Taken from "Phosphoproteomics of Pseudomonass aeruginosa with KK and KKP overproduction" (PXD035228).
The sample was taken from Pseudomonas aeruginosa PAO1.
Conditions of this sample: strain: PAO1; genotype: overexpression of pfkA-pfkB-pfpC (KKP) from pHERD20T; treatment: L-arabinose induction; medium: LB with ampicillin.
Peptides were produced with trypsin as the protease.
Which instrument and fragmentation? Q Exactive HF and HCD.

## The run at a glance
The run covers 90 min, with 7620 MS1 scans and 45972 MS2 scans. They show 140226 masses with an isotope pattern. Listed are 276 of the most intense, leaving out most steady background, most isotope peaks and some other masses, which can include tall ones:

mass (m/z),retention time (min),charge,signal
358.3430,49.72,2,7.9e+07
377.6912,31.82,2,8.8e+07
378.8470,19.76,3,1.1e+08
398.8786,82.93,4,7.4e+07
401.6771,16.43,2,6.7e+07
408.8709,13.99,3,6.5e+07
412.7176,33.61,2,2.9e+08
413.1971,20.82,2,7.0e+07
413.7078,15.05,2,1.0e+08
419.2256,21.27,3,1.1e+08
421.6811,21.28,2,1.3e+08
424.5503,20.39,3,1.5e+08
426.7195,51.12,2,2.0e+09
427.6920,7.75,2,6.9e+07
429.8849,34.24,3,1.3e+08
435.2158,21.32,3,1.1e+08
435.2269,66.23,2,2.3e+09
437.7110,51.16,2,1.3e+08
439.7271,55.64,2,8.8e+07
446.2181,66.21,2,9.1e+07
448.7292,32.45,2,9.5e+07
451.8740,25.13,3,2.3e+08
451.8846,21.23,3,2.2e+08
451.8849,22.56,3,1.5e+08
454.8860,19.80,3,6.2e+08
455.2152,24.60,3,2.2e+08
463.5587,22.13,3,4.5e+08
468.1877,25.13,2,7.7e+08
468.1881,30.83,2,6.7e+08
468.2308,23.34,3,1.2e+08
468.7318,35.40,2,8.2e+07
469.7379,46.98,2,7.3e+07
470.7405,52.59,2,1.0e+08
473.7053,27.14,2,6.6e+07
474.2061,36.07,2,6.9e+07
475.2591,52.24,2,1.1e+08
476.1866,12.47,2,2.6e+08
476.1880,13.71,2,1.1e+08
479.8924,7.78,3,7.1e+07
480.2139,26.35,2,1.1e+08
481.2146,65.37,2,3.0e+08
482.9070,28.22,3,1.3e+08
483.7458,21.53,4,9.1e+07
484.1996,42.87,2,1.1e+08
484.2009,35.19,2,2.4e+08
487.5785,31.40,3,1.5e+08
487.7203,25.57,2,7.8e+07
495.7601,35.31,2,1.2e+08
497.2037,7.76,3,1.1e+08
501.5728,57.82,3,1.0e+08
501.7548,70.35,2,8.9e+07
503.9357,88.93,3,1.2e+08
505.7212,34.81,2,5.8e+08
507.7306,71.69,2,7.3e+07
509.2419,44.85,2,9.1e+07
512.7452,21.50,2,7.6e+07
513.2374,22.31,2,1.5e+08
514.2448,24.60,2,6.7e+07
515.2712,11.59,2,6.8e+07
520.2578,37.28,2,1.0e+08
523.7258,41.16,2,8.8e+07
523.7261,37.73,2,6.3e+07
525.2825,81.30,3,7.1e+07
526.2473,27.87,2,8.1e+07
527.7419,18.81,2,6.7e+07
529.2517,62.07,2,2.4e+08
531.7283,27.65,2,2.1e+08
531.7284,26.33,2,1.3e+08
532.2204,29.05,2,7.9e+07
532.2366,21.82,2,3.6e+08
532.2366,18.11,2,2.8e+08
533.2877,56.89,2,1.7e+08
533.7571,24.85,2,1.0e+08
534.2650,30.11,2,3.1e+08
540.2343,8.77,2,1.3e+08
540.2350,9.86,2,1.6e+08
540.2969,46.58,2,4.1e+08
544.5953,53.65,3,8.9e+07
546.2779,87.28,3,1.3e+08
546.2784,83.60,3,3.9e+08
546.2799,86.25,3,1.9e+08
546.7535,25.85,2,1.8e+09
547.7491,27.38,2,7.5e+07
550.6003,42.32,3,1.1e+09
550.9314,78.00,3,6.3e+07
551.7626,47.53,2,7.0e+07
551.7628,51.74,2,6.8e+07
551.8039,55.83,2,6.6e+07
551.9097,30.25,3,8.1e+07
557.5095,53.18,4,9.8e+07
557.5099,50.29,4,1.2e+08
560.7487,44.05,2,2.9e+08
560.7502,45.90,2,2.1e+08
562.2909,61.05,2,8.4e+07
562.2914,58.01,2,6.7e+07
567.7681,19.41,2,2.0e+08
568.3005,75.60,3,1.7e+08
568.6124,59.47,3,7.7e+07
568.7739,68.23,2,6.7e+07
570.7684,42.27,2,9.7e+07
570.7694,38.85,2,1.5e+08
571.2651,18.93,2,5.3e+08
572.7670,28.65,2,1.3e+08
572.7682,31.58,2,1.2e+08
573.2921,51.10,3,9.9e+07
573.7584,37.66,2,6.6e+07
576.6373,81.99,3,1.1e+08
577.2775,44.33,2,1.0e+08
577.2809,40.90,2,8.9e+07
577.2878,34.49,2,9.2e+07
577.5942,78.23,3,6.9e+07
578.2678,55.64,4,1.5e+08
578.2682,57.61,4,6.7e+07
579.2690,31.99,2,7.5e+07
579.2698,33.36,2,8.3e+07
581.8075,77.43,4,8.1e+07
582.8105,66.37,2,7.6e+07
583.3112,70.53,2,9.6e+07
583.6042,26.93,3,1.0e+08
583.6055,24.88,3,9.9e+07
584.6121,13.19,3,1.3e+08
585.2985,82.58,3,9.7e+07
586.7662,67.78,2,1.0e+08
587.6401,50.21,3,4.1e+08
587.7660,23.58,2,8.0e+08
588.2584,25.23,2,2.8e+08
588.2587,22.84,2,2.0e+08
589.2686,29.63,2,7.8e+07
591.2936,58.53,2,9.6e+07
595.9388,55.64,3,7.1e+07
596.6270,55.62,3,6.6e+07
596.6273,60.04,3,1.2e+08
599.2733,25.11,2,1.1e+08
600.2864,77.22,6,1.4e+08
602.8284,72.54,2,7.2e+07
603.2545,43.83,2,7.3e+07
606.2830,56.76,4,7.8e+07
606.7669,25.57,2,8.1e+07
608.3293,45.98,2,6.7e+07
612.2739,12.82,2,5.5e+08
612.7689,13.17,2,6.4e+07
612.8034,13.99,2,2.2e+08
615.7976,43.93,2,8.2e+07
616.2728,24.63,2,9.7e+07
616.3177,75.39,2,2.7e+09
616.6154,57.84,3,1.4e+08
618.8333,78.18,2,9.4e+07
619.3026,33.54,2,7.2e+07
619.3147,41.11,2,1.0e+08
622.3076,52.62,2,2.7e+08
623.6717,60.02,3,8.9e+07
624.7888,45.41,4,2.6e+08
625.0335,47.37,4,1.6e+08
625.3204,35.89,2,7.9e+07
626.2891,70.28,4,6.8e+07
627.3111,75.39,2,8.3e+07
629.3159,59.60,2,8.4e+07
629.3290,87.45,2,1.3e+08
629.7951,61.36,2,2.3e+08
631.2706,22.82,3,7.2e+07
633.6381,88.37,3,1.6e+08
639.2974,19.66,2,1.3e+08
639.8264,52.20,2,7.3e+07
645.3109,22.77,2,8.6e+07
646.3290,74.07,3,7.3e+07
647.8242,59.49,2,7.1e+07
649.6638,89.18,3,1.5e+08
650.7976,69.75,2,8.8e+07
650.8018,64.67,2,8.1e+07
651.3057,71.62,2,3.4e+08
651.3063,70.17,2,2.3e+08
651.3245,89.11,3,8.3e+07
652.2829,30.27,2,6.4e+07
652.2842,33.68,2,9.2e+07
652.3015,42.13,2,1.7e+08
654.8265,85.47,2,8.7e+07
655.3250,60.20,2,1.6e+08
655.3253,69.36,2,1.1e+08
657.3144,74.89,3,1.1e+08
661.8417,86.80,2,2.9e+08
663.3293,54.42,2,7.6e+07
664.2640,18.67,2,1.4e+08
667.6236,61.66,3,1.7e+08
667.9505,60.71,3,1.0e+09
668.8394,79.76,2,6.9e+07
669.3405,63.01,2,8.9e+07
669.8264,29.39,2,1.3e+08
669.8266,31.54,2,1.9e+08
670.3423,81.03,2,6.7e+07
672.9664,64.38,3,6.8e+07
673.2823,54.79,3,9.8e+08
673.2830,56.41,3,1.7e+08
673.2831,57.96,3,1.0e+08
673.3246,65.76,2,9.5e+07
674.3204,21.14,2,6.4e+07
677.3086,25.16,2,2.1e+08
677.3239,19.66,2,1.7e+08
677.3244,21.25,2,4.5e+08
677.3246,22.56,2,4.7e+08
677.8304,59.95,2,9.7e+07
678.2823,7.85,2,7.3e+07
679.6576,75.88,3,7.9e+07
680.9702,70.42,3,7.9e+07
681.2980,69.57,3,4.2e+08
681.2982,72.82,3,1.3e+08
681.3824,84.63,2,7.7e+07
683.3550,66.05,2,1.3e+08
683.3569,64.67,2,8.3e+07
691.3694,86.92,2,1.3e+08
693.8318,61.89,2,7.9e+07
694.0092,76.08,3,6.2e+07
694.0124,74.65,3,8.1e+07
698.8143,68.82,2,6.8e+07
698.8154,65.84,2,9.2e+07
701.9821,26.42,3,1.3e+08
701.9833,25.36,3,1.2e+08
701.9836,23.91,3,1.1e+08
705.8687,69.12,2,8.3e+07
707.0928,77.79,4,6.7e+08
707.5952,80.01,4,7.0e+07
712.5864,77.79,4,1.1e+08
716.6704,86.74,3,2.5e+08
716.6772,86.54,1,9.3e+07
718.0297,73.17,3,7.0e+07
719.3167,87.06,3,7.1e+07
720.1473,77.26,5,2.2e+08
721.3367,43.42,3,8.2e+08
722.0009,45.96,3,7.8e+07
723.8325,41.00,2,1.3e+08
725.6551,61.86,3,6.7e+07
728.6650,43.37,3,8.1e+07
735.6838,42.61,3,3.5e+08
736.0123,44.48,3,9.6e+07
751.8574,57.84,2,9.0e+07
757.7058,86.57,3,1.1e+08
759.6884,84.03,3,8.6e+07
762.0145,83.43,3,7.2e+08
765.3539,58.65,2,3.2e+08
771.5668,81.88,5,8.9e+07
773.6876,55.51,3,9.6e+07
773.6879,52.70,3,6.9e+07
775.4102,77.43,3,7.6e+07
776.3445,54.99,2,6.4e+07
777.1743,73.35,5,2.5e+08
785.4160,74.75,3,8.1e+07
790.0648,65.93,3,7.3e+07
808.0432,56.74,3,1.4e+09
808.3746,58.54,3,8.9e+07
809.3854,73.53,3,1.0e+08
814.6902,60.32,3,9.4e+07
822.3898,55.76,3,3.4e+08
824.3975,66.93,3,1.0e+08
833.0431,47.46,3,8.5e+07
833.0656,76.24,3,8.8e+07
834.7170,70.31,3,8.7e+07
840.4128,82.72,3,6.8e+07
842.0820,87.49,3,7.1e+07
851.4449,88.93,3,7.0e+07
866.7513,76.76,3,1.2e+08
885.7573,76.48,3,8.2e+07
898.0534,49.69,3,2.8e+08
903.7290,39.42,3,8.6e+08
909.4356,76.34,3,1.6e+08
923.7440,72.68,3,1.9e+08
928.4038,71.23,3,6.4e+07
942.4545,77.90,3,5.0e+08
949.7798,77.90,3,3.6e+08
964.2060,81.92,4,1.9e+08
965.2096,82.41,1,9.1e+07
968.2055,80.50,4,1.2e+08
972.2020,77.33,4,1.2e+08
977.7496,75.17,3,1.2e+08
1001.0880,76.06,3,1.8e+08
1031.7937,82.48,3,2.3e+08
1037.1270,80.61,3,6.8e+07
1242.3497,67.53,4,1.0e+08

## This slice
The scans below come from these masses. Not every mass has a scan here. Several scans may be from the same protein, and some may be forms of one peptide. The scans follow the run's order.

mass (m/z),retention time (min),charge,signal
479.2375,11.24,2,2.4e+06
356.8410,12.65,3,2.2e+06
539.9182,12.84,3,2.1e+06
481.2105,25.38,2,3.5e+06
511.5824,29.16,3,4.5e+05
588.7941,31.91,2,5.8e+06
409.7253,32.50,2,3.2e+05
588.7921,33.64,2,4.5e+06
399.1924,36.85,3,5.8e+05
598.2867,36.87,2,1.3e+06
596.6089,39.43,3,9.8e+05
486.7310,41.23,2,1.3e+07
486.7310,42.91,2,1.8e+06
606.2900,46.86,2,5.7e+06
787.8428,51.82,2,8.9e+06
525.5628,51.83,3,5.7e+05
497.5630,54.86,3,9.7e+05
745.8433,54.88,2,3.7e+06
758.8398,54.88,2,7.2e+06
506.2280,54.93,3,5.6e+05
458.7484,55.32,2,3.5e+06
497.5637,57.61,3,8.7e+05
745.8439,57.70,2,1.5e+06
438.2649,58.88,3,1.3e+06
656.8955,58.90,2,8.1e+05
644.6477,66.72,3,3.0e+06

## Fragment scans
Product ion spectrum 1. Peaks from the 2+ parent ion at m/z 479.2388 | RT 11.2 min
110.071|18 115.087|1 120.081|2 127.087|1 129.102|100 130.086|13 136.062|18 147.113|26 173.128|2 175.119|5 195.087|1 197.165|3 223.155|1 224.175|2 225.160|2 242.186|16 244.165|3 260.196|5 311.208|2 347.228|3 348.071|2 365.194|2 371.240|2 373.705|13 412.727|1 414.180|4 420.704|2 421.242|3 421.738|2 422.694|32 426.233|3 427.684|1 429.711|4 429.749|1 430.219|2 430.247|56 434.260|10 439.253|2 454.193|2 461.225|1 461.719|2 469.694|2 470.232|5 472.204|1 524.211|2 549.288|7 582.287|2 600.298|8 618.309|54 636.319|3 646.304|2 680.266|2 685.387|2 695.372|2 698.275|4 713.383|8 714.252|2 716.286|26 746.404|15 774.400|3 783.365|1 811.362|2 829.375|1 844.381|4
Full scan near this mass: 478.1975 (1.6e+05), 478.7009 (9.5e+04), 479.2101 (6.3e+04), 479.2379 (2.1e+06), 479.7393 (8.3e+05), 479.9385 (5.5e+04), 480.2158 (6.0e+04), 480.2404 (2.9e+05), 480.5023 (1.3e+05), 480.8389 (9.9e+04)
Possible peptides:
- LKS[+79.9663]DSSLK, confident
Matched peaks: {"129.102": "y1-H2O", "130.086": "y1-NH3", "147.113": "y1", "224.175": "b2-H2O", "225.160": "b2-NH3", "242.186": "b2", "260.196": "y2", "311.208": "b3-H3PO4", "347.228": "y3", "373.705": "y7-H3PO4 2+", "414.180": "y7-NH3 2+", "422.694": "y7 2+", "426.233": "b4-H3PO4", "430.247": "parent-H3PO4 2+", "434.260": "y4", "470.232": "parent-H2O 2+", "524.211": "b4", "549.288": "y5", "600.298": "b6-H3PO4", "618.309": "y6-H3PO4", "680.266": "b6-H2O", "698.275": "b6", "713.383": "b7-H3PO4", "716.286": "y6", "746.404": "y7-H3PO4", "783.365": "a7", "811.362": "b7", "844.381": "y7"}

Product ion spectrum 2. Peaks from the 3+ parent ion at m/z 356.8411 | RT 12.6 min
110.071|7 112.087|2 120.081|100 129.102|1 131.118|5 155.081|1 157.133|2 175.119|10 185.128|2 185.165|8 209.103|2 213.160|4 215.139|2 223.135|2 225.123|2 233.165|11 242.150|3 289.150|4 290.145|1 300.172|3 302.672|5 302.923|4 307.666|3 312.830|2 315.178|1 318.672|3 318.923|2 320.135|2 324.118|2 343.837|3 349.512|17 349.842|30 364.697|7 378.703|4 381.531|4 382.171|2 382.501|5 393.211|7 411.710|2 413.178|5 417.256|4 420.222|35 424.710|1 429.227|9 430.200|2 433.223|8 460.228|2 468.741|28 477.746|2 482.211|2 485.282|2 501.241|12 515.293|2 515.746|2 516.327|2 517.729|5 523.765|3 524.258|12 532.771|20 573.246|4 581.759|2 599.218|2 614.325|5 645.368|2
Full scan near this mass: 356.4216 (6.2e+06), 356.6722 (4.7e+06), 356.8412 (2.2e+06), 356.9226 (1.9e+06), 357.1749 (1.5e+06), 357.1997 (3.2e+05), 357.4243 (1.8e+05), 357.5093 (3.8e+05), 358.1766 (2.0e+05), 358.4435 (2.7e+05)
Possible peptides:
- IET[+79.9663]EVNKR, likely
Matched peaks: {"112.087": "immonium R-NH3", "175.119": "y1", "215.139": "a2", "225.123": "b2-H2O", "417.256": "y3", "429.227": "y7-H3PO4 2+", "516.327": "y4", "645.368": "y5"}

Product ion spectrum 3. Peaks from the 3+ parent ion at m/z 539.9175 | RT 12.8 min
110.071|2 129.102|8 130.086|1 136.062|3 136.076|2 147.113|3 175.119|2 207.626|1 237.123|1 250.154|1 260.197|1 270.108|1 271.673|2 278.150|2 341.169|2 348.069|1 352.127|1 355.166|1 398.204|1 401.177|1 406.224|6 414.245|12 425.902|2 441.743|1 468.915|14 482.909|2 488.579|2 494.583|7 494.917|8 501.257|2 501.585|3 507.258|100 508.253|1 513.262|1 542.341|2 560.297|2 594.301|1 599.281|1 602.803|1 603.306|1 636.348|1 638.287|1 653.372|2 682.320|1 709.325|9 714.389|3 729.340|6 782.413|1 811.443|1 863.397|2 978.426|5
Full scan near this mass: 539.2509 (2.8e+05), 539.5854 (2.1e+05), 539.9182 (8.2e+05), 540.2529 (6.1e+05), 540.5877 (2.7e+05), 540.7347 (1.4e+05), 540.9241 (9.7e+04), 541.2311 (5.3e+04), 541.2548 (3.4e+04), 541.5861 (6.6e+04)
Possible peptides:
- DERPAS[+79.9663]APGDKPAAR, confident
Matched peaks: {"175.119": "y1", "207.626": "y4 2+", "270.108": "int(PGD)", "271.673": "y5 2+", "355.166": "b7-H3PO4 2+", "398.204": "int(PGDK)", "401.177": "b3", "406.224": "y8 2+", "414.245": "y4", "441.743": "y9 2+", "507.258": "parent-H3PO4 3+", "542.341": "y5", "560.297": "y12-H3PO4 2+", "638.287": "b6-H3PO4", "709.325": "b7-H3PO4", "714.389": "y7", "811.443": "y8", "863.397": "b9-H3PO4", "978.426": "b10-H3PO4"}

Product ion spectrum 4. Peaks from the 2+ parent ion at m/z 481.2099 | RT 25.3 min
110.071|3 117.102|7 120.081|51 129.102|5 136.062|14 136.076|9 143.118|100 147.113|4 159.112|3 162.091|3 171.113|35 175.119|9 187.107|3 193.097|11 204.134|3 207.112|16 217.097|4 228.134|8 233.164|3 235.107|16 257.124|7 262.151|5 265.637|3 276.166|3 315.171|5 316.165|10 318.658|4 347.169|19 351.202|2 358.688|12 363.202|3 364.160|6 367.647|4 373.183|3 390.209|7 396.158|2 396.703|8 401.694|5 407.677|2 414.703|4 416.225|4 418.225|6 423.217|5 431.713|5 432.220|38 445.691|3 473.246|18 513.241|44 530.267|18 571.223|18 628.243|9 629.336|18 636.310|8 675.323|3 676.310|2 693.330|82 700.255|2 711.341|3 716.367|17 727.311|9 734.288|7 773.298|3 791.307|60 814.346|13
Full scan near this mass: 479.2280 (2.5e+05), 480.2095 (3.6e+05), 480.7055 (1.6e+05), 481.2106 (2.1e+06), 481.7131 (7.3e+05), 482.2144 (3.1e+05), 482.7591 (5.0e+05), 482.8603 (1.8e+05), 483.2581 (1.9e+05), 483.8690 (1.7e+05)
Possible peptides: no peptide assigned

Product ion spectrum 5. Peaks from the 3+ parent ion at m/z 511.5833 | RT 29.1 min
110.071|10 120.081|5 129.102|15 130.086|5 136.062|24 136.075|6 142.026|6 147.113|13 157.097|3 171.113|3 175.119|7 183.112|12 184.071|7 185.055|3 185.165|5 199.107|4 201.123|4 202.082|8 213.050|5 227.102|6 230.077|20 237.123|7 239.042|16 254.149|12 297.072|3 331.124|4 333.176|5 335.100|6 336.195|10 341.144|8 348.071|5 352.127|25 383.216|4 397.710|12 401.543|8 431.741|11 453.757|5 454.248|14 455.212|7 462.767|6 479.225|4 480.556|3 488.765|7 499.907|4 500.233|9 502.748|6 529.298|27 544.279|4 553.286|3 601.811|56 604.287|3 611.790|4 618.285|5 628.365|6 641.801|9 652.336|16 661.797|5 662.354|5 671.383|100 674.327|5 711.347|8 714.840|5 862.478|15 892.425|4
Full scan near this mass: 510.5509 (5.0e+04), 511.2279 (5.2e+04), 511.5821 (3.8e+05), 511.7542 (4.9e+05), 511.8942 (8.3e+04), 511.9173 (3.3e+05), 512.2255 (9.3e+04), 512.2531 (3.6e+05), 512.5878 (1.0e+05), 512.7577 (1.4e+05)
Possible peptides:
- NDTPENPHVPVGEK, confident
Matched peaks: {"110.071": "immonium H", "129.102": "y1-H2O", "130.086": "y1-NH3", "147.113": "y1", "202.082": "a2", "213.050": "b2-NH3", "230.077": "b2", "254.149": "int(PVG)", "331.124": "b3", "333.176": "y3", "341.144": "int(PEN)", "383.216": "y7 2+", "401.543": "y11 3+", "431.741": "y8 2+", "488.765": "y9 2+", "529.298": "y5", "544.279": "y10-H2O 2+", "553.286": "y10 2+", "601.811": "y11 2+", "628.365": "y6", "652.336": "y12 2+", "674.327": "int(PENPHV)", "862.478": "y8"}

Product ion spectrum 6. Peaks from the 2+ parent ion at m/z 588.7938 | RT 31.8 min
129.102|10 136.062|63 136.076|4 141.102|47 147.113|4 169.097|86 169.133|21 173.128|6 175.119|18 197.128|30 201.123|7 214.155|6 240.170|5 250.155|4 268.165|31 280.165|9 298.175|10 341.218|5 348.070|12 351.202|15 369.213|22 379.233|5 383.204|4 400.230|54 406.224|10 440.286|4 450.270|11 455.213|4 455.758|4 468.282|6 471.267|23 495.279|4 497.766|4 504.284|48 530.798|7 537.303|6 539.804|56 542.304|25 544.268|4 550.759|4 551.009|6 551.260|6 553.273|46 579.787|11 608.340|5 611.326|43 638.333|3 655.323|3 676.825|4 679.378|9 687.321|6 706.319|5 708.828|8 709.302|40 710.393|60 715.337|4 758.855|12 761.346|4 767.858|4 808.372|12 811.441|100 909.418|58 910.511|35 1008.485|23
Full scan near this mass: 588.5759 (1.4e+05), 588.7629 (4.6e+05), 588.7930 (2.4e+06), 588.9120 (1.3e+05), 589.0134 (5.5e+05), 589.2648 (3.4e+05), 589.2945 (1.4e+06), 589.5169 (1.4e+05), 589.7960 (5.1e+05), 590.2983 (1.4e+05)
Possible peptides:
- APVTVS[+79.9663]AAPQR, confident
Matched peaks: {"141.102": "a2", "169.097": "b2", "169.133": "int(PV-CO)", "173.128": "int(VT-CO)", "175.119": "y1", "197.128": "int(PV)", "201.123": "int(VT)", "240.170": "a3", "250.155": "b3-H2O", "268.165": "b3", "280.165": "int(PVT-H2O)", "298.175": "int(PVT)", "341.218": "a4", "351.202": "b4-H2O", "369.213": "b4", "383.204": "y3-NH3", "400.230": "y3", "406.224": "y8-H3PO4 2+", "440.286": "a5", "450.270": "b5-H2O", "455.213": "y8 2+", "455.758": "y9-H3PO4 2+", "468.282": "b5", "471.267": "y4", "504.284": "y10-H3PO4 2+", "537.303": "b6-H3PO4", "539.804": "parent-H3PO4 2+", "542.304": "y5", "544.268": "y10-H2O 2+", "553.273": "y10 2+", "579.787": "parent-H2O 2+", "608.340": "b7-H3PO4", "611.326": "y6-H3PO4", "679.378": "b8-H3PO4", "706.319": "b7", "709.302": "y6", "710.393": "y7-H3PO4", "808.372": "y7", "811.441": "y8-H3PO4", "909.418": "y8", "910.511": "y9-H3PO4", "1008.485": "y9"}

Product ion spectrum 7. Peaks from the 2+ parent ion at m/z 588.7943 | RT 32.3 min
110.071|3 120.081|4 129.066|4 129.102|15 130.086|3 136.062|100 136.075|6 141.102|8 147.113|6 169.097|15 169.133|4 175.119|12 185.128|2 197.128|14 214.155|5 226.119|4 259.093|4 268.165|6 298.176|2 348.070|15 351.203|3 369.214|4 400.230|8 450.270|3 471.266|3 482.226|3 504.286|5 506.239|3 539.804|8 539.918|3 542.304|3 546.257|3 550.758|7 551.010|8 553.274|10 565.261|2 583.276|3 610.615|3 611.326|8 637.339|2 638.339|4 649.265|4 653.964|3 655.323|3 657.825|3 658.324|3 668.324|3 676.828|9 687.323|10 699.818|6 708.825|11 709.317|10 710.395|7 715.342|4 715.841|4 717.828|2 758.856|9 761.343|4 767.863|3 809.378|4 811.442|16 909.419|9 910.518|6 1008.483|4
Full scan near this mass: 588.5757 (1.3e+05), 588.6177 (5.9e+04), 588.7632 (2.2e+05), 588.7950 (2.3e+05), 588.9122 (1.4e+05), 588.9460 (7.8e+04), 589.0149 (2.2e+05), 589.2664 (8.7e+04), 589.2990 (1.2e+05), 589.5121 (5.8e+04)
The same precursor as scan 6. Shared peaks include scan 6's b4, y1, y3, y4, y5, y8, y9 and y10 2+.
Possible peptides:
- APVTVS[+79.9663]AAPQR, confident
Matched peaks: {"141.102": "a2", "169.097": "b2", "175.119": "y1", "268.165": "b3", "298.176": "int(PVT)", "351.203": "b4-H2O", "369.214": "b4", "400.230": "y3", "450.270": "b5-H2O", "471.266": "y4", "504.286": "y10-H3PO4 2+", "539.804": "parent-H3PO4 2+", "542.304": "y5", "553.274": "y10 2+", "611.326": "y6-H3PO4", "710.395": "y7-H3PO4", "811.442": "y8-H3PO4", "909.419": "y8", "910.518": "y9-H3PO4", "1008.483": "y9"}

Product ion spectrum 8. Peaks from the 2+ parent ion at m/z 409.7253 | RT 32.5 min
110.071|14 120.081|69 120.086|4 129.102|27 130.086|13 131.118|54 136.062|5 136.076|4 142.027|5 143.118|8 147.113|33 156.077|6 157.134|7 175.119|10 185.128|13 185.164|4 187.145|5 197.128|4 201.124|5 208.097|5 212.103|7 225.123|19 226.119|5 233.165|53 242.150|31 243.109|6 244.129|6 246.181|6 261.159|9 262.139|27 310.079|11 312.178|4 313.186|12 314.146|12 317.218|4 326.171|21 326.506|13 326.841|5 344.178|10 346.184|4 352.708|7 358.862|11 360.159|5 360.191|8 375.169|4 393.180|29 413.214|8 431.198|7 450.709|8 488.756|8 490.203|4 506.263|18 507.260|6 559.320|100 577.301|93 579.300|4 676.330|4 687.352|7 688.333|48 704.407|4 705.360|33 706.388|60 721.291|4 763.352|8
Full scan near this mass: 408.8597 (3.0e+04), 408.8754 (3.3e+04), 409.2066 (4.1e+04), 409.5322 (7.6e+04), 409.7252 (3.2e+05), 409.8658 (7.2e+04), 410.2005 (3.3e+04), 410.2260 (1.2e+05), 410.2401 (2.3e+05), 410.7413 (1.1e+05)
Possible peptides:
- LQALMDK, confident
Matched peaks: {"129.102": "y1-H2O", "130.086": "y1-NH3", "147.113": "y1", "225.123": "b2-NH3", "242.150": "b2", "244.129": "y2-H2O", "262.139": "y2", "313.186": "b3", "344.178": "y6-H2O 2+", "360.159": "int(LMD)", "375.169": "y3-H2O", "393.180": "y3", "431.198": "int(ALMD)", "506.263": "y4", "577.301": "y5", "687.352": "y6-H2O", "688.333": "y6-NH3", "705.360": "y6"}

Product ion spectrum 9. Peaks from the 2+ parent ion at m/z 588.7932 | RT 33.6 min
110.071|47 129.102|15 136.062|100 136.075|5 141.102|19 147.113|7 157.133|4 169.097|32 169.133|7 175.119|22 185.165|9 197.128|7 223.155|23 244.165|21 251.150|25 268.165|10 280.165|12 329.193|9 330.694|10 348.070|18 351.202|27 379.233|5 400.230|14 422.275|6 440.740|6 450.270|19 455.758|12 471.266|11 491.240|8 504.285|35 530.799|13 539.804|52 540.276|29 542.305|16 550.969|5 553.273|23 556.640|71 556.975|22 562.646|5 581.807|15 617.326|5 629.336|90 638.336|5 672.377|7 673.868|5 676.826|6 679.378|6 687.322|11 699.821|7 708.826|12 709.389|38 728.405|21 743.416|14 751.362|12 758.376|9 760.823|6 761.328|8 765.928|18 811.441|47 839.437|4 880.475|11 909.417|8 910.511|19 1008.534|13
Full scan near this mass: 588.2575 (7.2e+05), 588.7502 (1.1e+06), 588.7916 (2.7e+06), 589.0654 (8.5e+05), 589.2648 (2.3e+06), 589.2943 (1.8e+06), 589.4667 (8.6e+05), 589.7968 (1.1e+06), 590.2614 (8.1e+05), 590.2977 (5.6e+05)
The same precursor as scan 6, but 2 min later. A modification may sit on another residue here, which would move the fragments between the two sites. Recurring here: scan 6's b2, b3, y1, y3, y4, y5, y8 and y10 2+.
Possible peptides:
- APVT[+79.9663]VSAAPQR, confident
Matched peaks: {"141.102": "a2", "169.097": "b2", "169.133": "int(PV-CO)", "175.119": "y1", "197.128": "int(PV)", "268.165": "b3", "351.202": "b4-H3PO4", "400.230": "y3", "450.270": "b5-H3PO4", "455.758": "y9-H3PO4 2+", "471.266": "y4", "504.285": "y10-H3PO4 2+", "539.804": "parent-H3PO4 2+", "542.305": "y5", "553.273": "y10 2+", "629.336": "y6", "679.378": "b8-H3PO4", "728.405": "y7", "811.441": "y8-H3PO4", "909.417": "y8", "910.511": "y9-H3PO4"}

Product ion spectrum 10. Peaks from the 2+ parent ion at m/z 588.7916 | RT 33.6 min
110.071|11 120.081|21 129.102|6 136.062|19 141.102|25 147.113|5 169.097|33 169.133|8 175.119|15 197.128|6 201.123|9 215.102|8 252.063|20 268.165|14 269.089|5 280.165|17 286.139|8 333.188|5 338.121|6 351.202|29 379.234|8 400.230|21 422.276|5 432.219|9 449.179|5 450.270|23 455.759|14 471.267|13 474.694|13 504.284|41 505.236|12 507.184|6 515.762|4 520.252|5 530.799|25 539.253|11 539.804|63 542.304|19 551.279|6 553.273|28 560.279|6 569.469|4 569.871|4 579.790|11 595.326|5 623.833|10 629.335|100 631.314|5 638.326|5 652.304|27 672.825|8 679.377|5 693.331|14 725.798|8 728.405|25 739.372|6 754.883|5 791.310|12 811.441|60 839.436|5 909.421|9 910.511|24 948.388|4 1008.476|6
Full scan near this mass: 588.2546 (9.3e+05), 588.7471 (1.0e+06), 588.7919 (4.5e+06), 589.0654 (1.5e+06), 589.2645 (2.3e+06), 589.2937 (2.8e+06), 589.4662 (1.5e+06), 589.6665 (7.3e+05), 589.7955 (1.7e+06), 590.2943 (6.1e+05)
The same precursor as scan 9 and at about the same time. Recurring here: scan 9's y1, y3, y4, y5, y6, y7, y8 and y10 2+.
Possible peptides:
- APVT[+79.9663]VSAAPQR, confident
Matched peaks: {"141.102": "a2", "169.097": "b2", "169.133": "int(PV-CO)", "175.119": "y1", "197.128": "int(PV)", "268.165": "b3", "351.202": "b4-H3PO4", "400.230": "y3", "449.179": "b4", "450.270": "b5-H3PO4", "455.759": "y9-H3PO4 2+", "471.267": "y4", "504.284": "y10-H3PO4 2+", "539.804": "parent-H3PO4 2+", "542.304": "y5", "553.273": "y10 2+", "579.790": "parent-H2O 2+", "629.335": "y6", "679.377": "b8-H3PO4", "728.405": "y7", "811.441": "y8-H3PO4", "909.421": "y8", "910.511": "y9-H3PO4"}

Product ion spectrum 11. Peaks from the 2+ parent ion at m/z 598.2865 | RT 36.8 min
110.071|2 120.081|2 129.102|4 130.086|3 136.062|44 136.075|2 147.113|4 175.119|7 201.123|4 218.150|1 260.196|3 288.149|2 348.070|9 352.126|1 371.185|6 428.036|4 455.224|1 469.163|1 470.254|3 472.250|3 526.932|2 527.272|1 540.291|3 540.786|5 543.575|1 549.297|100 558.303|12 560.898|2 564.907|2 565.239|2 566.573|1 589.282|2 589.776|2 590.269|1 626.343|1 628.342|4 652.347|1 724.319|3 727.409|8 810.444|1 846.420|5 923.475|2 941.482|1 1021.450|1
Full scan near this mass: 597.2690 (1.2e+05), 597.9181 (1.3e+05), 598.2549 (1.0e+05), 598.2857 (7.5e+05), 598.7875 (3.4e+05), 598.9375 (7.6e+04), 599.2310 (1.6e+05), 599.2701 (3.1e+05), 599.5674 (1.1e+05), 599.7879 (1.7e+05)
Possible peptides:
- RMT[+79.9663]VGVPAER, confident
Matched peaks: {"175.119": "y1", "288.149": "b2", "371.185": "b3-H3PO4", "455.224": "y4-NH3", "469.163": "b3", "470.254": "b4-H3PO4", "472.250": "y4", "527.272": "b5-H3PO4", "549.297": "parent-H3PO4 2+", "589.282": "parent-H2O 2+", "589.776": "parent-NH3 2+", "626.343": "b6-H3PO4", "628.342": "y6", "724.319": "b6", "727.409": "y7", "810.444": "y8-H3PO4", "923.475": "b9-H3PO4", "941.482": "y9-H3PO4", "1021.450": "b9"}

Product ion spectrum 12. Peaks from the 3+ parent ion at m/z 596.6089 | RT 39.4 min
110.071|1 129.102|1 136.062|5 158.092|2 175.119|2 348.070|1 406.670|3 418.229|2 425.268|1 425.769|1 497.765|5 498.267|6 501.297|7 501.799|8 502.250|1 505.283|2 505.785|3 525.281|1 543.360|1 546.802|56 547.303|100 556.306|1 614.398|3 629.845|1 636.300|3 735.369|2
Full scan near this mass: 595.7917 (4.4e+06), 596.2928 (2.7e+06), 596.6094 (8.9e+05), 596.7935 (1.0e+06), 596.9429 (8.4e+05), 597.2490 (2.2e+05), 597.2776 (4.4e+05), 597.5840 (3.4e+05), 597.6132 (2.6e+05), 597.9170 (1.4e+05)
Possible peptides:
- NAQMAEKT[+79.9663]VVSMPSSK, possible
Matched peaks: {"129.102": "y1-H2O", "158.092": "a2", "418.229": "y4", "636.300": "y6", "735.369": "y7"}

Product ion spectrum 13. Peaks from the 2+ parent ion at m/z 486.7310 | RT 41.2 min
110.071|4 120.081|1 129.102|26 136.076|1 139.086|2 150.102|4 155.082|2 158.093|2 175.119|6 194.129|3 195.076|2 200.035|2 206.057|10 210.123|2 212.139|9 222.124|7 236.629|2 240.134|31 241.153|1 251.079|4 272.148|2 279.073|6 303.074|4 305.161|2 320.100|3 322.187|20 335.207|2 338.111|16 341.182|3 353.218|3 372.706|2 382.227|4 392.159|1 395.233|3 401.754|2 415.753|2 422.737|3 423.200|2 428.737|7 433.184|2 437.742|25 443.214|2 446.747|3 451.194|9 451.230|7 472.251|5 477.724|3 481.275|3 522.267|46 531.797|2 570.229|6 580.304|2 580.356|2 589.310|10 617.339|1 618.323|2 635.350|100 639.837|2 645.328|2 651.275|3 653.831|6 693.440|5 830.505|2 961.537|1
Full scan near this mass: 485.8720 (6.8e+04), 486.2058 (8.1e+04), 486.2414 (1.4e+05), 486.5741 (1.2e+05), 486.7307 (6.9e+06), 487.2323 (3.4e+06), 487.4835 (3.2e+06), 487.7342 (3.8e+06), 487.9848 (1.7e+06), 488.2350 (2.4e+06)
Possible peptides:
- [+42.0106]-S[+79.9663]KLAEFR, confident
Matched peaks: {"120.081": "immonium F", "158.093": "y1-NH3", "175.119": "y1", "240.134": "b2-H3PO4", "305.161": "y2-NH3", "320.100": "b2-H2O", "322.187": "y2", "338.111": "b2", "353.218": "b3-H3PO4", "382.227": "y6 2+", "423.200": "a3", "433.184": "b3-H2O", "437.742": "parent-H3PO4 2+", "451.194": "b3", "451.230": "y3", "477.724": "parent-H2O 2+", "522.267": "y4", "617.339": "y5-H2O", "618.323": "y5-NH3", "635.350": "y5", "651.275": "b5"}

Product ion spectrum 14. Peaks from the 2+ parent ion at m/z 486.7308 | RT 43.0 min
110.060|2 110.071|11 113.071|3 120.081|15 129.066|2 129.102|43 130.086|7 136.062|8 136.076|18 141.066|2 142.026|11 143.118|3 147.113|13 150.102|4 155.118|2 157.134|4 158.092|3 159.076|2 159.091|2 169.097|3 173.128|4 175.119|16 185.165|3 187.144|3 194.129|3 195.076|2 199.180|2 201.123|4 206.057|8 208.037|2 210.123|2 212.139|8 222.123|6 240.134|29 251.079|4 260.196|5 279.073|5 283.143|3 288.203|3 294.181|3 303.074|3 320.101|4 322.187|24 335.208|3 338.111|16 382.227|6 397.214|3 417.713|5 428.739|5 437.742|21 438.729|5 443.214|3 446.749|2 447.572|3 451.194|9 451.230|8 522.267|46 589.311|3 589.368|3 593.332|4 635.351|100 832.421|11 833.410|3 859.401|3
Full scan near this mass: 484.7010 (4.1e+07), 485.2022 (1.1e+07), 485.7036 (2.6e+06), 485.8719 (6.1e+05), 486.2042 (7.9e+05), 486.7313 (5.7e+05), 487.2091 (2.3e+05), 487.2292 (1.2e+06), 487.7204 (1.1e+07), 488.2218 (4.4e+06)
The same precursor as scan 13, but 2 min later. Recurring here: scan 13's b2, b3, y1, y2, y3, y4, y5 and y6 2+.
Possible peptides:
- [+42.0106]-S[+79.9663]KLAEFR, confident
Matched peaks: {"120.081": "immonium F", "158.092": "y1-NH3", "175.119": "y1", "240.134": "b2-H3PO4", "320.101": "b2-H2O", "322.187": "y2", "338.111": "b2", "382.227": "y6 2+", "437.742": "parent-H3PO4 2+", "451.194": "b3", "451.230": "y3", "522.267": "y4", "635.351": "y5"}

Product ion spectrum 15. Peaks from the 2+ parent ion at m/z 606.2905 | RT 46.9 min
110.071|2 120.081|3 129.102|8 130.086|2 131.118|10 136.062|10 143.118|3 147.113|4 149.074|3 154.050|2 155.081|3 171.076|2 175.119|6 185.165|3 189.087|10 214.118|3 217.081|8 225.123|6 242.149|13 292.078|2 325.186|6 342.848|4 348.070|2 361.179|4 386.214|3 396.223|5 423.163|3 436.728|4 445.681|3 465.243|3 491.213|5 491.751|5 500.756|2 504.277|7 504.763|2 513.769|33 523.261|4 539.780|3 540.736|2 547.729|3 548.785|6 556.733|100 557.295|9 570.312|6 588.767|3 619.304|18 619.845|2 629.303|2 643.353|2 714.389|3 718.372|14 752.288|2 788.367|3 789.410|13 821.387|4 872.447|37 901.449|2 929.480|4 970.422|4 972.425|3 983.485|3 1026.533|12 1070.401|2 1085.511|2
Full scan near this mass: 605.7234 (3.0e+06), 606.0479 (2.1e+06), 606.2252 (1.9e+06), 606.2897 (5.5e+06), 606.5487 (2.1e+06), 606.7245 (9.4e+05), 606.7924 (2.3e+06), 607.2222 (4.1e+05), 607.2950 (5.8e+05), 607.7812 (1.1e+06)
Possible peptides:
- LQT[+79.9663]AVDSLER, confident
Matched peaks: {"175.119": "y1", "225.123": "b2-NH3", "242.149": "b2", "325.186": "b3-H3PO4", "396.223": "b4-H3PO4", "423.163": "b3", "436.728": "y8-H3PO4 2+", "500.756": "y9-H3PO4 2+", "504.277": "y4", "540.736": "y9-H2O 2+", "557.295": "parent-H3PO4 2+", "619.304": "y5", "718.372": "y6", "789.410": "y7", "872.447": "y8-H3PO4", "970.422": "y8"}

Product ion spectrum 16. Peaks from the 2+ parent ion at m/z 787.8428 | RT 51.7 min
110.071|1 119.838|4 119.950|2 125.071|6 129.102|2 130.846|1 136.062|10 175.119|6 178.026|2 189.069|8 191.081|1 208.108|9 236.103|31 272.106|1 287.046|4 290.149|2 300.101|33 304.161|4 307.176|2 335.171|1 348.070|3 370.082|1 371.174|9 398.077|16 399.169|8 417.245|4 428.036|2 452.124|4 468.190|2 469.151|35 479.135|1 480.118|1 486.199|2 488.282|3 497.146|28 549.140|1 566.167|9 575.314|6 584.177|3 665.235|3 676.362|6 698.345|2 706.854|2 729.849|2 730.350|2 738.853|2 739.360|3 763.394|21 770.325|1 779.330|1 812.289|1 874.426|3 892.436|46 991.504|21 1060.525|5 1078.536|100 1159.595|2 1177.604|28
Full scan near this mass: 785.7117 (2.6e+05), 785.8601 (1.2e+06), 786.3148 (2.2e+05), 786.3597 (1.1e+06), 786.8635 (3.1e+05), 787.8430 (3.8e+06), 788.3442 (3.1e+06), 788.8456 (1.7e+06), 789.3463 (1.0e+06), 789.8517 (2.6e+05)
Possible peptides:
- [+42.0106]-M[+15.9949]QVS[+79.9663]VESTSALER, confident
Matched peaks: {"175.119": "y1", "300.101": "b2-H2O", "304.161": "y2", "399.169": "b3-H2O", "417.245": "y3", "486.199": "b4-H3PO4", "488.282": "y4", "566.167": "b4-H2O", "575.314": "y5", "584.177": "b4", "665.235": "b5-H2O", "676.362": "y6", "738.853": "parent-H3PO4 2+", "739.360": "parent-H3PO4 2+ 13C", "763.394": "y7", "779.330": "parent-NH3 2+", "812.289": "b6", "874.426": "y8-H2O", "892.436": "y8", "991.504": "y9", "1060.525": "y10-H3PO4", "1159.595": "y11-H3PO4"}

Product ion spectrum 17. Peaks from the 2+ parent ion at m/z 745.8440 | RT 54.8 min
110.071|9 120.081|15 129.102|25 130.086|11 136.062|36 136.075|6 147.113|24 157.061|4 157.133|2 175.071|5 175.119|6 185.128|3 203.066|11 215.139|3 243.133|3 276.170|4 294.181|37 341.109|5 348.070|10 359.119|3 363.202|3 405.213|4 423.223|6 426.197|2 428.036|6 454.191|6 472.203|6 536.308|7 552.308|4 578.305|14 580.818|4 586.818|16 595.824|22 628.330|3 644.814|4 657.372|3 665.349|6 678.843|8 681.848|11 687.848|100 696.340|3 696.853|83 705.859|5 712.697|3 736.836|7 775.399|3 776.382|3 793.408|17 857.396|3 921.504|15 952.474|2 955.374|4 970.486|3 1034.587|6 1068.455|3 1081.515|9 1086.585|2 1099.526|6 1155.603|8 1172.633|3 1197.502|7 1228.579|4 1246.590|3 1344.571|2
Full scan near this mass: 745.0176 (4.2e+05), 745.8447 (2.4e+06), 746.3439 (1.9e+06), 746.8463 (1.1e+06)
Possible peptides:
- SDSS[+79.9663]LKQELEFK, probable
Matched peaks: {"120.081": "immonium F", "129.102": "y1-H2O", "130.086": "y1-NH3", "147.113": "y1", "175.071": "a2", "203.066": "b2", "215.139": "int(EL-CO)", "243.133": "int(EL)", "276.170": "y2-H2O", "294.181": "y2", "359.119": "b4-H3PO4", "405.213": "y3-H2O", "423.223": "y3", "472.203": "b5-H3PO4", "536.308": "y4", "552.308": "y9-H3PO4 2+", "595.824": "y10-H3PO4 2+", "644.814": "y10 2+", "665.349": "y5", "696.853": "parent-H3PO4 2+", "736.836": "parent-H2O 2+", "775.399": "y6-H2O", "776.382": "y6-NH3", "793.408": "y6", "857.396": "b8-H3PO4", "921.504": "y7", "955.374": "b8", "970.486": "b9-H3PO4", "1034.587": "y8", "1068.455": "b9", "1099.526": "b10-H3PO4", "1197.502": "b10", "1246.590": "b11-H3PO4", "1344.571": "b11"}

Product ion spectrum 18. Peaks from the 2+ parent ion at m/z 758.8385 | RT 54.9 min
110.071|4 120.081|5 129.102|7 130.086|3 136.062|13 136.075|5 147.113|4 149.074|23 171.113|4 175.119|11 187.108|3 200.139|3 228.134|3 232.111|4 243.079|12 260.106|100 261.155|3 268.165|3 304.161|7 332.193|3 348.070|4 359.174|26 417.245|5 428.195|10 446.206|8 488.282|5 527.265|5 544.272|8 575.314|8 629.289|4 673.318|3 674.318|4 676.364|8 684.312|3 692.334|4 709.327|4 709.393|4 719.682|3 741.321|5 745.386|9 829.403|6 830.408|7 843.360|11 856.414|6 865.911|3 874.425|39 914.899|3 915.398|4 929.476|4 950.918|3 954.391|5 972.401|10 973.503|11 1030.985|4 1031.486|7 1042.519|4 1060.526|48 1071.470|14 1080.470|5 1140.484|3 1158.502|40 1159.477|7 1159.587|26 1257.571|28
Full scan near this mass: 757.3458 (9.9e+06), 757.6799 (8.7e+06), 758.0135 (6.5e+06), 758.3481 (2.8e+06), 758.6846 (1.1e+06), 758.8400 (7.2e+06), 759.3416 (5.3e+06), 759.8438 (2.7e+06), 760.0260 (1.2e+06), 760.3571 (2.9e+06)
Relative to scan 16, this peptide measures about 58.01 Da lighter. Recurring here: scan 16's y1, y2, y3, y4, y5 and y6.
Possible peptides:
- MQVSVES[+79.9663]TSALER, probable
Matched peaks: {"175.119": "y1", "187.108": "int(VS)", "200.139": "int(QV-CO)", "228.134": "int(QV)", "232.111": "a2", "243.079": "b2-NH3", "260.106": "b2", "304.161": "y2", "359.174": "b3", "417.245": "y3", "428.195": "b4-H2O", "446.206": "b4", "488.282": "y4", "527.265": "b5-H2O", "575.314": "y5", "629.289": "y11 2+", "674.318": "b6", "676.364": "y6", "684.312": "y12-H2O 2+", "745.386": "y7-H3PO4", "843.360": "y7", "874.425": "y8-H3PO4", "954.391": "y8-H2O", "972.401": "y8", "973.503": "y9-H3PO4", "1060.526": "y10-H3PO4", "1071.470": "y9", "1140.484": "y10-H2O", "1158.502": "y10", "1159.587": "y11-H3PO4", "1257.571": "y11"}

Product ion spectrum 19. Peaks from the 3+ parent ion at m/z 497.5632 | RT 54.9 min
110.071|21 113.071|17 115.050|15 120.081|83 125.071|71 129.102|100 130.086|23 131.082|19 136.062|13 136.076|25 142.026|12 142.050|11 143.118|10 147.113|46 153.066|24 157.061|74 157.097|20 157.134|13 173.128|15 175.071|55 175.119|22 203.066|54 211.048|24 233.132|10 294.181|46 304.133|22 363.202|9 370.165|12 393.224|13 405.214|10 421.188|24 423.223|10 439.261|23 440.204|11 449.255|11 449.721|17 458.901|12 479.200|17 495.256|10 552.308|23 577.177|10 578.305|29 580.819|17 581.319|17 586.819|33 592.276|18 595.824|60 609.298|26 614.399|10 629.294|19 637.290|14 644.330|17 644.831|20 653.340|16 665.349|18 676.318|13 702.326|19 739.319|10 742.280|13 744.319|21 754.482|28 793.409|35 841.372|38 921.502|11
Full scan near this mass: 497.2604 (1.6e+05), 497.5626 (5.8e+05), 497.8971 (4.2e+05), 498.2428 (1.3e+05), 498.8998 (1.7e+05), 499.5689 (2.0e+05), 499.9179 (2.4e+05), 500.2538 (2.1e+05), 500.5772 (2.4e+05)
The same neutral mass as scan 17, at another charge and at about the same time. The peaks in common include scan 17's b2, y1, y2, y3, y5, y6 and y7.
Possible peptides:
- SDSS[+79.9663]LKQELEFK, probable
Matched peaks: {"120.081": "immonium F", "129.102": "y1-H2O", "130.086": "y1-NH3", "147.113": "y1", "175.071": "a2", "203.066": "b2", "294.181": "y2", "405.214": "y3-H2O", "423.223": "y3", "552.308": "y9-H3PO4 2+", "595.824": "y10-H3PO4 2+", "653.340": "y11-H3PO4 2+", "665.349": "y5", "702.326": "y11 2+", "793.409": "y6", "921.502": "y7"}

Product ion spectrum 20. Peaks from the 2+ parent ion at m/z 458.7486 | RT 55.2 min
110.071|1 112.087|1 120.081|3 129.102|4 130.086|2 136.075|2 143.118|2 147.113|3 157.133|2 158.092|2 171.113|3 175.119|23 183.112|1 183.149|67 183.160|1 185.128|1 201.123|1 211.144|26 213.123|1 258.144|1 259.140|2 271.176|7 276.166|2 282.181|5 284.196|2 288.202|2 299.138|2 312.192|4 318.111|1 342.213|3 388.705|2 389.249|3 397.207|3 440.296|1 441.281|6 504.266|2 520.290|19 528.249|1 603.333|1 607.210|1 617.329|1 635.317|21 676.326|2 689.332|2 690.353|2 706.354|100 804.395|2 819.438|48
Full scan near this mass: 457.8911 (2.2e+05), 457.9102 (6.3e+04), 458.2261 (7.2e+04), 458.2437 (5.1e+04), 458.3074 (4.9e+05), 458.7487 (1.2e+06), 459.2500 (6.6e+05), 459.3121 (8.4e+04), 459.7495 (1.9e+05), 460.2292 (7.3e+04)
Possible peptides:
- PLADMLTR, confident
Matched peaks: {"112.087": "immonium R-NH3", "157.133": "int(LA-CO)", "158.092": "y1-NH3", "175.119": "y1", "183.149": "a2", "185.128": "int(LA)", "211.144": "b2", "259.140": "y2-NH3", "276.166": "y2", "282.181": "b3", "318.111": "int(ADM)", "389.249": "y3", "397.207": "b4", "520.290": "y4", "528.249": "b5", "635.317": "y5", "689.332": "y6-NH3", "706.354": "y6", "819.438": "y7"}

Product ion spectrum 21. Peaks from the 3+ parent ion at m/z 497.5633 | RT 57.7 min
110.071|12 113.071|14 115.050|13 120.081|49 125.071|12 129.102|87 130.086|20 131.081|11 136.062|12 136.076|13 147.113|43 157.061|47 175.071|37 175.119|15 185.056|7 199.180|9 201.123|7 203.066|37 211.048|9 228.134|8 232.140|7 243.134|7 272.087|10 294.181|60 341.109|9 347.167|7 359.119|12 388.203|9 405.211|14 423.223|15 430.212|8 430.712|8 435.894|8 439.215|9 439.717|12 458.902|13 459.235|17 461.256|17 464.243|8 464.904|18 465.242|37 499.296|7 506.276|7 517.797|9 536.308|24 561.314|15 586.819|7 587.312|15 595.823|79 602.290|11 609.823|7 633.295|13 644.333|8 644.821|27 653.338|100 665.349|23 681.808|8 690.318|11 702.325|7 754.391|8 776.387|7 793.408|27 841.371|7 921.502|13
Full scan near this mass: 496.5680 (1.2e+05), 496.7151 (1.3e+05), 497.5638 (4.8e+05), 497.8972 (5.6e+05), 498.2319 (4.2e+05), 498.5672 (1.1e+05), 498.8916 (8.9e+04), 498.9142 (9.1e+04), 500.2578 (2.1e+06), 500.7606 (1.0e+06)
Same precursor as scan 19, but 3 min later. A modification may sit on another residue here, which would move the fragments between the two sites. Shared peaks include scan 19's b2, y1, y2, y3, y5, y6, y7 and y11 2+.
Possible peptides:
- SDS[+79.9663]SLKQELEFK, probable
- SDSS[+79.9663]LKQELEFK, unlikely
Matched peaks, taking the likeliest candidate: {"120.081": "immonium F", "129.102": "y1-H2O", "130.086": "y1-NH3", "147.113": "y1", "175.071": "a2", "185.056": "b2-H2O", "201.123": "int(SL)", "203.066": "b2", "243.134": "int(EL)", "272.087": "b3-H3PO4", "294.181": "y2", "359.119": "b4-H3PO4", "388.203": "y6-H2O 2+", "405.211": "y3-H2O", "423.223": "y3", "430.212": "y10 3+", "461.256": "y7 2+", "464.904": "parent-H3PO4 3+", "517.797": "y8 2+", "536.308": "y4", "561.314": "y9 2+", "595.823": "y10-H3PO4 2+", "653.338": "y11-H3PO4 2+", "665.349": "y5", "702.325": "y11 2+", "776.387": "y6-NH3", "793.408": "y6", "921.502": "y7"}

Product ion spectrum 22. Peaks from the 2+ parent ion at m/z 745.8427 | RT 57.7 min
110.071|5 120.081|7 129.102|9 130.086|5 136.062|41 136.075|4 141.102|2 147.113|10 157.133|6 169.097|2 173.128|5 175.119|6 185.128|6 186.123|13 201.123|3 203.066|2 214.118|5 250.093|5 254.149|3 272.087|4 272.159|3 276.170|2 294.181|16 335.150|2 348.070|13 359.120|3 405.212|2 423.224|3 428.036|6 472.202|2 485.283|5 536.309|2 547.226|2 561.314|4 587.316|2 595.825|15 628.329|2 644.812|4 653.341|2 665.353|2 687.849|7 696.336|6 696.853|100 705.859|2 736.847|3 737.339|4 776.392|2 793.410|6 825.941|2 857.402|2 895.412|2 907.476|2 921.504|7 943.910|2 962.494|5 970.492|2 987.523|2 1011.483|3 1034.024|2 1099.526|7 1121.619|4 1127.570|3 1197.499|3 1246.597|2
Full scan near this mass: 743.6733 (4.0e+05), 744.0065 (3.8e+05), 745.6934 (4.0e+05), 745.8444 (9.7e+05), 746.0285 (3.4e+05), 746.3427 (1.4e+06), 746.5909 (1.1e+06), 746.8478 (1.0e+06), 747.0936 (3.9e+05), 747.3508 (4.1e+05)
The same precursor as scan 17, but 3 min later. A modification may sit on another residue here, which would move the fragments between the two sites. Recurring here: that scan's y1, y2, y3, y4, y5, y6, y7 and y10 2+.
Possible peptides:
- SDS[+79.9663]SLKQELEFK, confident
Matched peaks: {"120.081": "immonium F", "129.102": "y1-H2O", "130.086": "y1-NH3", "147.113": "y1", "173.128": "int(SL-CO)", "201.123": "int(SL)", "203.066": "b2", "272.087": "b3-H3PO4", "276.170": "y2-H2O", "294.181": "y2", "359.120": "b4-H3PO4", "405.212": "y3-H2O", "423.224": "y3", "472.202": "b5-H3PO4", "536.309": "y4", "561.314": "y9 2+", "595.825": "y10-H3PO4 2+", "644.812": "y10 2+", "653.341": "y11-H3PO4 2+", "665.353": "y5", "696.853": "parent-H3PO4 2+", "793.410": "y6", "857.402": "b8-H3PO4", "921.504": "y7", "970.492": "b9-H3PO4", "1099.526": "b10-H3PO4", "1121.619": "y9", "1197.499": "b10", "1246.597": "b11-H3PO4"}

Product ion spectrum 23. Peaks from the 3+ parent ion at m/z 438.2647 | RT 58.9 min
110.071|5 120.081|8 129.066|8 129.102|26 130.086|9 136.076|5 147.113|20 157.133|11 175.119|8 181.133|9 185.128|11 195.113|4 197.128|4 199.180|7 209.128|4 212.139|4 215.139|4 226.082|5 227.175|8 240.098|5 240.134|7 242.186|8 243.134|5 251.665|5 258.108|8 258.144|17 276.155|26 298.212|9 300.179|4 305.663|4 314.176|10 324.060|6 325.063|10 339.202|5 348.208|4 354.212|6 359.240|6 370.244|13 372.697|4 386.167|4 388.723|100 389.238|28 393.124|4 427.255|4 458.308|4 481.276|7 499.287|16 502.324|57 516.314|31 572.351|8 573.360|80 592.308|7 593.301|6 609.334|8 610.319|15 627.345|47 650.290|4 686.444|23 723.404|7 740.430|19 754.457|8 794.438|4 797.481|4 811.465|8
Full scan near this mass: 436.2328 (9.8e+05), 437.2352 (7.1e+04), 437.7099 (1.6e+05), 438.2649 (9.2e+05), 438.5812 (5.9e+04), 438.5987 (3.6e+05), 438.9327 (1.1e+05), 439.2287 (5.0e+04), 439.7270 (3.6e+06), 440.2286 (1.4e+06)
Possible peptides:
- KLQEQLALLEK, confident
Matched peaks: {"129.102": "y1-H2O", "130.086": "y1-NH3", "147.113": "y1", "157.133": "int(LA-CO)", "185.128": "int(LA)", "199.180": "int(LL-CO)", "215.139": "int(LE-CO)", "227.175": "int(LL)", "240.098": "int(QE-H2O)", "242.186": "b2", "243.134": "int(LE)", "251.665": "y4 2+", "258.108": "int(QE)", "258.144": "y2-H2O", "276.155": "y2", "298.212": "int(LAL)", "305.663": "b5-NH3 2+", "314.176": "b5 2+", "370.244": "b3", "386.167": "int(QEQ)", "389.238": "y3", "427.255": "int(ALLE)", "481.276": "b4-H2O", "499.287": "b4", "502.324": "y4", "573.360": "y5", "609.334": "b5-H2O", "610.319": "b5-NH3", "627.345": "b5", "686.444": "y6", "723.404": "b6-NH3", "740.430": "b6", "794.438": "b7-NH3", "797.481": "y7-NH3", "811.465": "b7"}

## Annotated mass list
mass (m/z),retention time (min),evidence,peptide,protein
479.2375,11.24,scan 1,LKS[+79.9663]DSSLK,MvaT DNA-binding domain-containing protein (Q9I0H1)
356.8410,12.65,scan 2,IET[+79.9663]EVNKR (uncertain),"tig, if the peptide is right"
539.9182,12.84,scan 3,DERPAS[+79.9663]APGDKPAAR,rluB
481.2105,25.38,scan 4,not assigned,-
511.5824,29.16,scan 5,NDTPENPHVPVGEK,rluB
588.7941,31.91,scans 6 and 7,APVTVS[+79.9663]AAPQR,MvaT DNA-binding domain-containing protein (Q9I0H1)
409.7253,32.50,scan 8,LQALMDK,MvaT DNA-binding domain-containing protein (Q9I0H1)
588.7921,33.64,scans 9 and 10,APVT[+79.9663]VSAAPQR,MvaT DNA-binding domain-containing protein (Q9I0H1)
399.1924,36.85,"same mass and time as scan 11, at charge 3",RMT[+79.9663]VGVPAER,tig
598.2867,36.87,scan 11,RMT[+79.9663]VGVPAER,tig
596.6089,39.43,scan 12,NAQMAEKT[+79.9663]VVSMPSSK (uncertain),"rpsH, if the peptide is right"
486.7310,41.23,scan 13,[+42.0106]-S[+79.9663]KLAEFR,MvaT DNA-binding domain-containing protein (Q9I0H1)
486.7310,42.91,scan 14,[+42.0106]-S[+79.9663]KLAEFR,MvaT DNA-binding domain-containing protein (Q9I0H1)
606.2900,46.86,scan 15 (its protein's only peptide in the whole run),LQT[+79.9663]AVDSLER,PspA/IM30 family protein (Q9HXR1) (rests on one peptide)
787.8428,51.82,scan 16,[+42.0106]-M[+15.9949]QVS[+79.9663]VESTSALER,tig
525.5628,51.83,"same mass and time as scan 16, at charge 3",[+42.0106]-M[+15.9949]QVS[+79.9663]VESTSALER,tig
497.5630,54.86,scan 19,SDSS[+79.9663]LKQELEFK,MvaT DNA-binding domain-containing protein (Q9I0H1)
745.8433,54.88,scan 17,SDSS[+79.9663]LKQELEFK,MvaT DNA-binding domain-containing protein (Q9I0H1)
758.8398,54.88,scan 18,MQVSVES[+79.9663]TSALER,tig
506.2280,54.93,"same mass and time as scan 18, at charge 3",MQVSVES[+79.9663]TSALER,tig
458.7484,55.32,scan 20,PLADMLTR,rpsH
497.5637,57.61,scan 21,SDS[+79.9663]SLKQELEFK (site uncertain),MvaT DNA-binding domain-containing protein (Q9I0H1)
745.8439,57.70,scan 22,SDS[+79.9663]SLKQELEFK,MvaT DNA-binding domain-containing protein (Q9I0H1)
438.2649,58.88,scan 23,KLQEQLALLEK,MvaT DNA-binding domain-containing protein (Q9I0H1)
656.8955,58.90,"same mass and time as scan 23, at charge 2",KLQEQLALLEK,MvaT DNA-binding domain-containing protein (Q9I0H1)
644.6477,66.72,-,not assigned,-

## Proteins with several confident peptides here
- Scans 1, 6, 7, 8, 9, 10, 13, 14, 17, 19, 21, 22 and 23: 6 peptides of MvaT DNA-binding domain-containing protein (PA2667, Q9I0H1). These scans cover residues 2-8, 13-37, 40-46 and 62-72 of its 117 residues.
- Scans 3 and 5: 2 peptides of Ribosomal large subunit pseudouridine synthase B (rluB, Q9HZ55). These scans cover residues 2-15 and 351-365 of its 386 residues.
- Scans 11, 16 and 18: 2 peptides of Trigger factor (tig, Q9I2U2). These scans cover residues 1-23 of its 436 residues. Scan 2 may belong here too.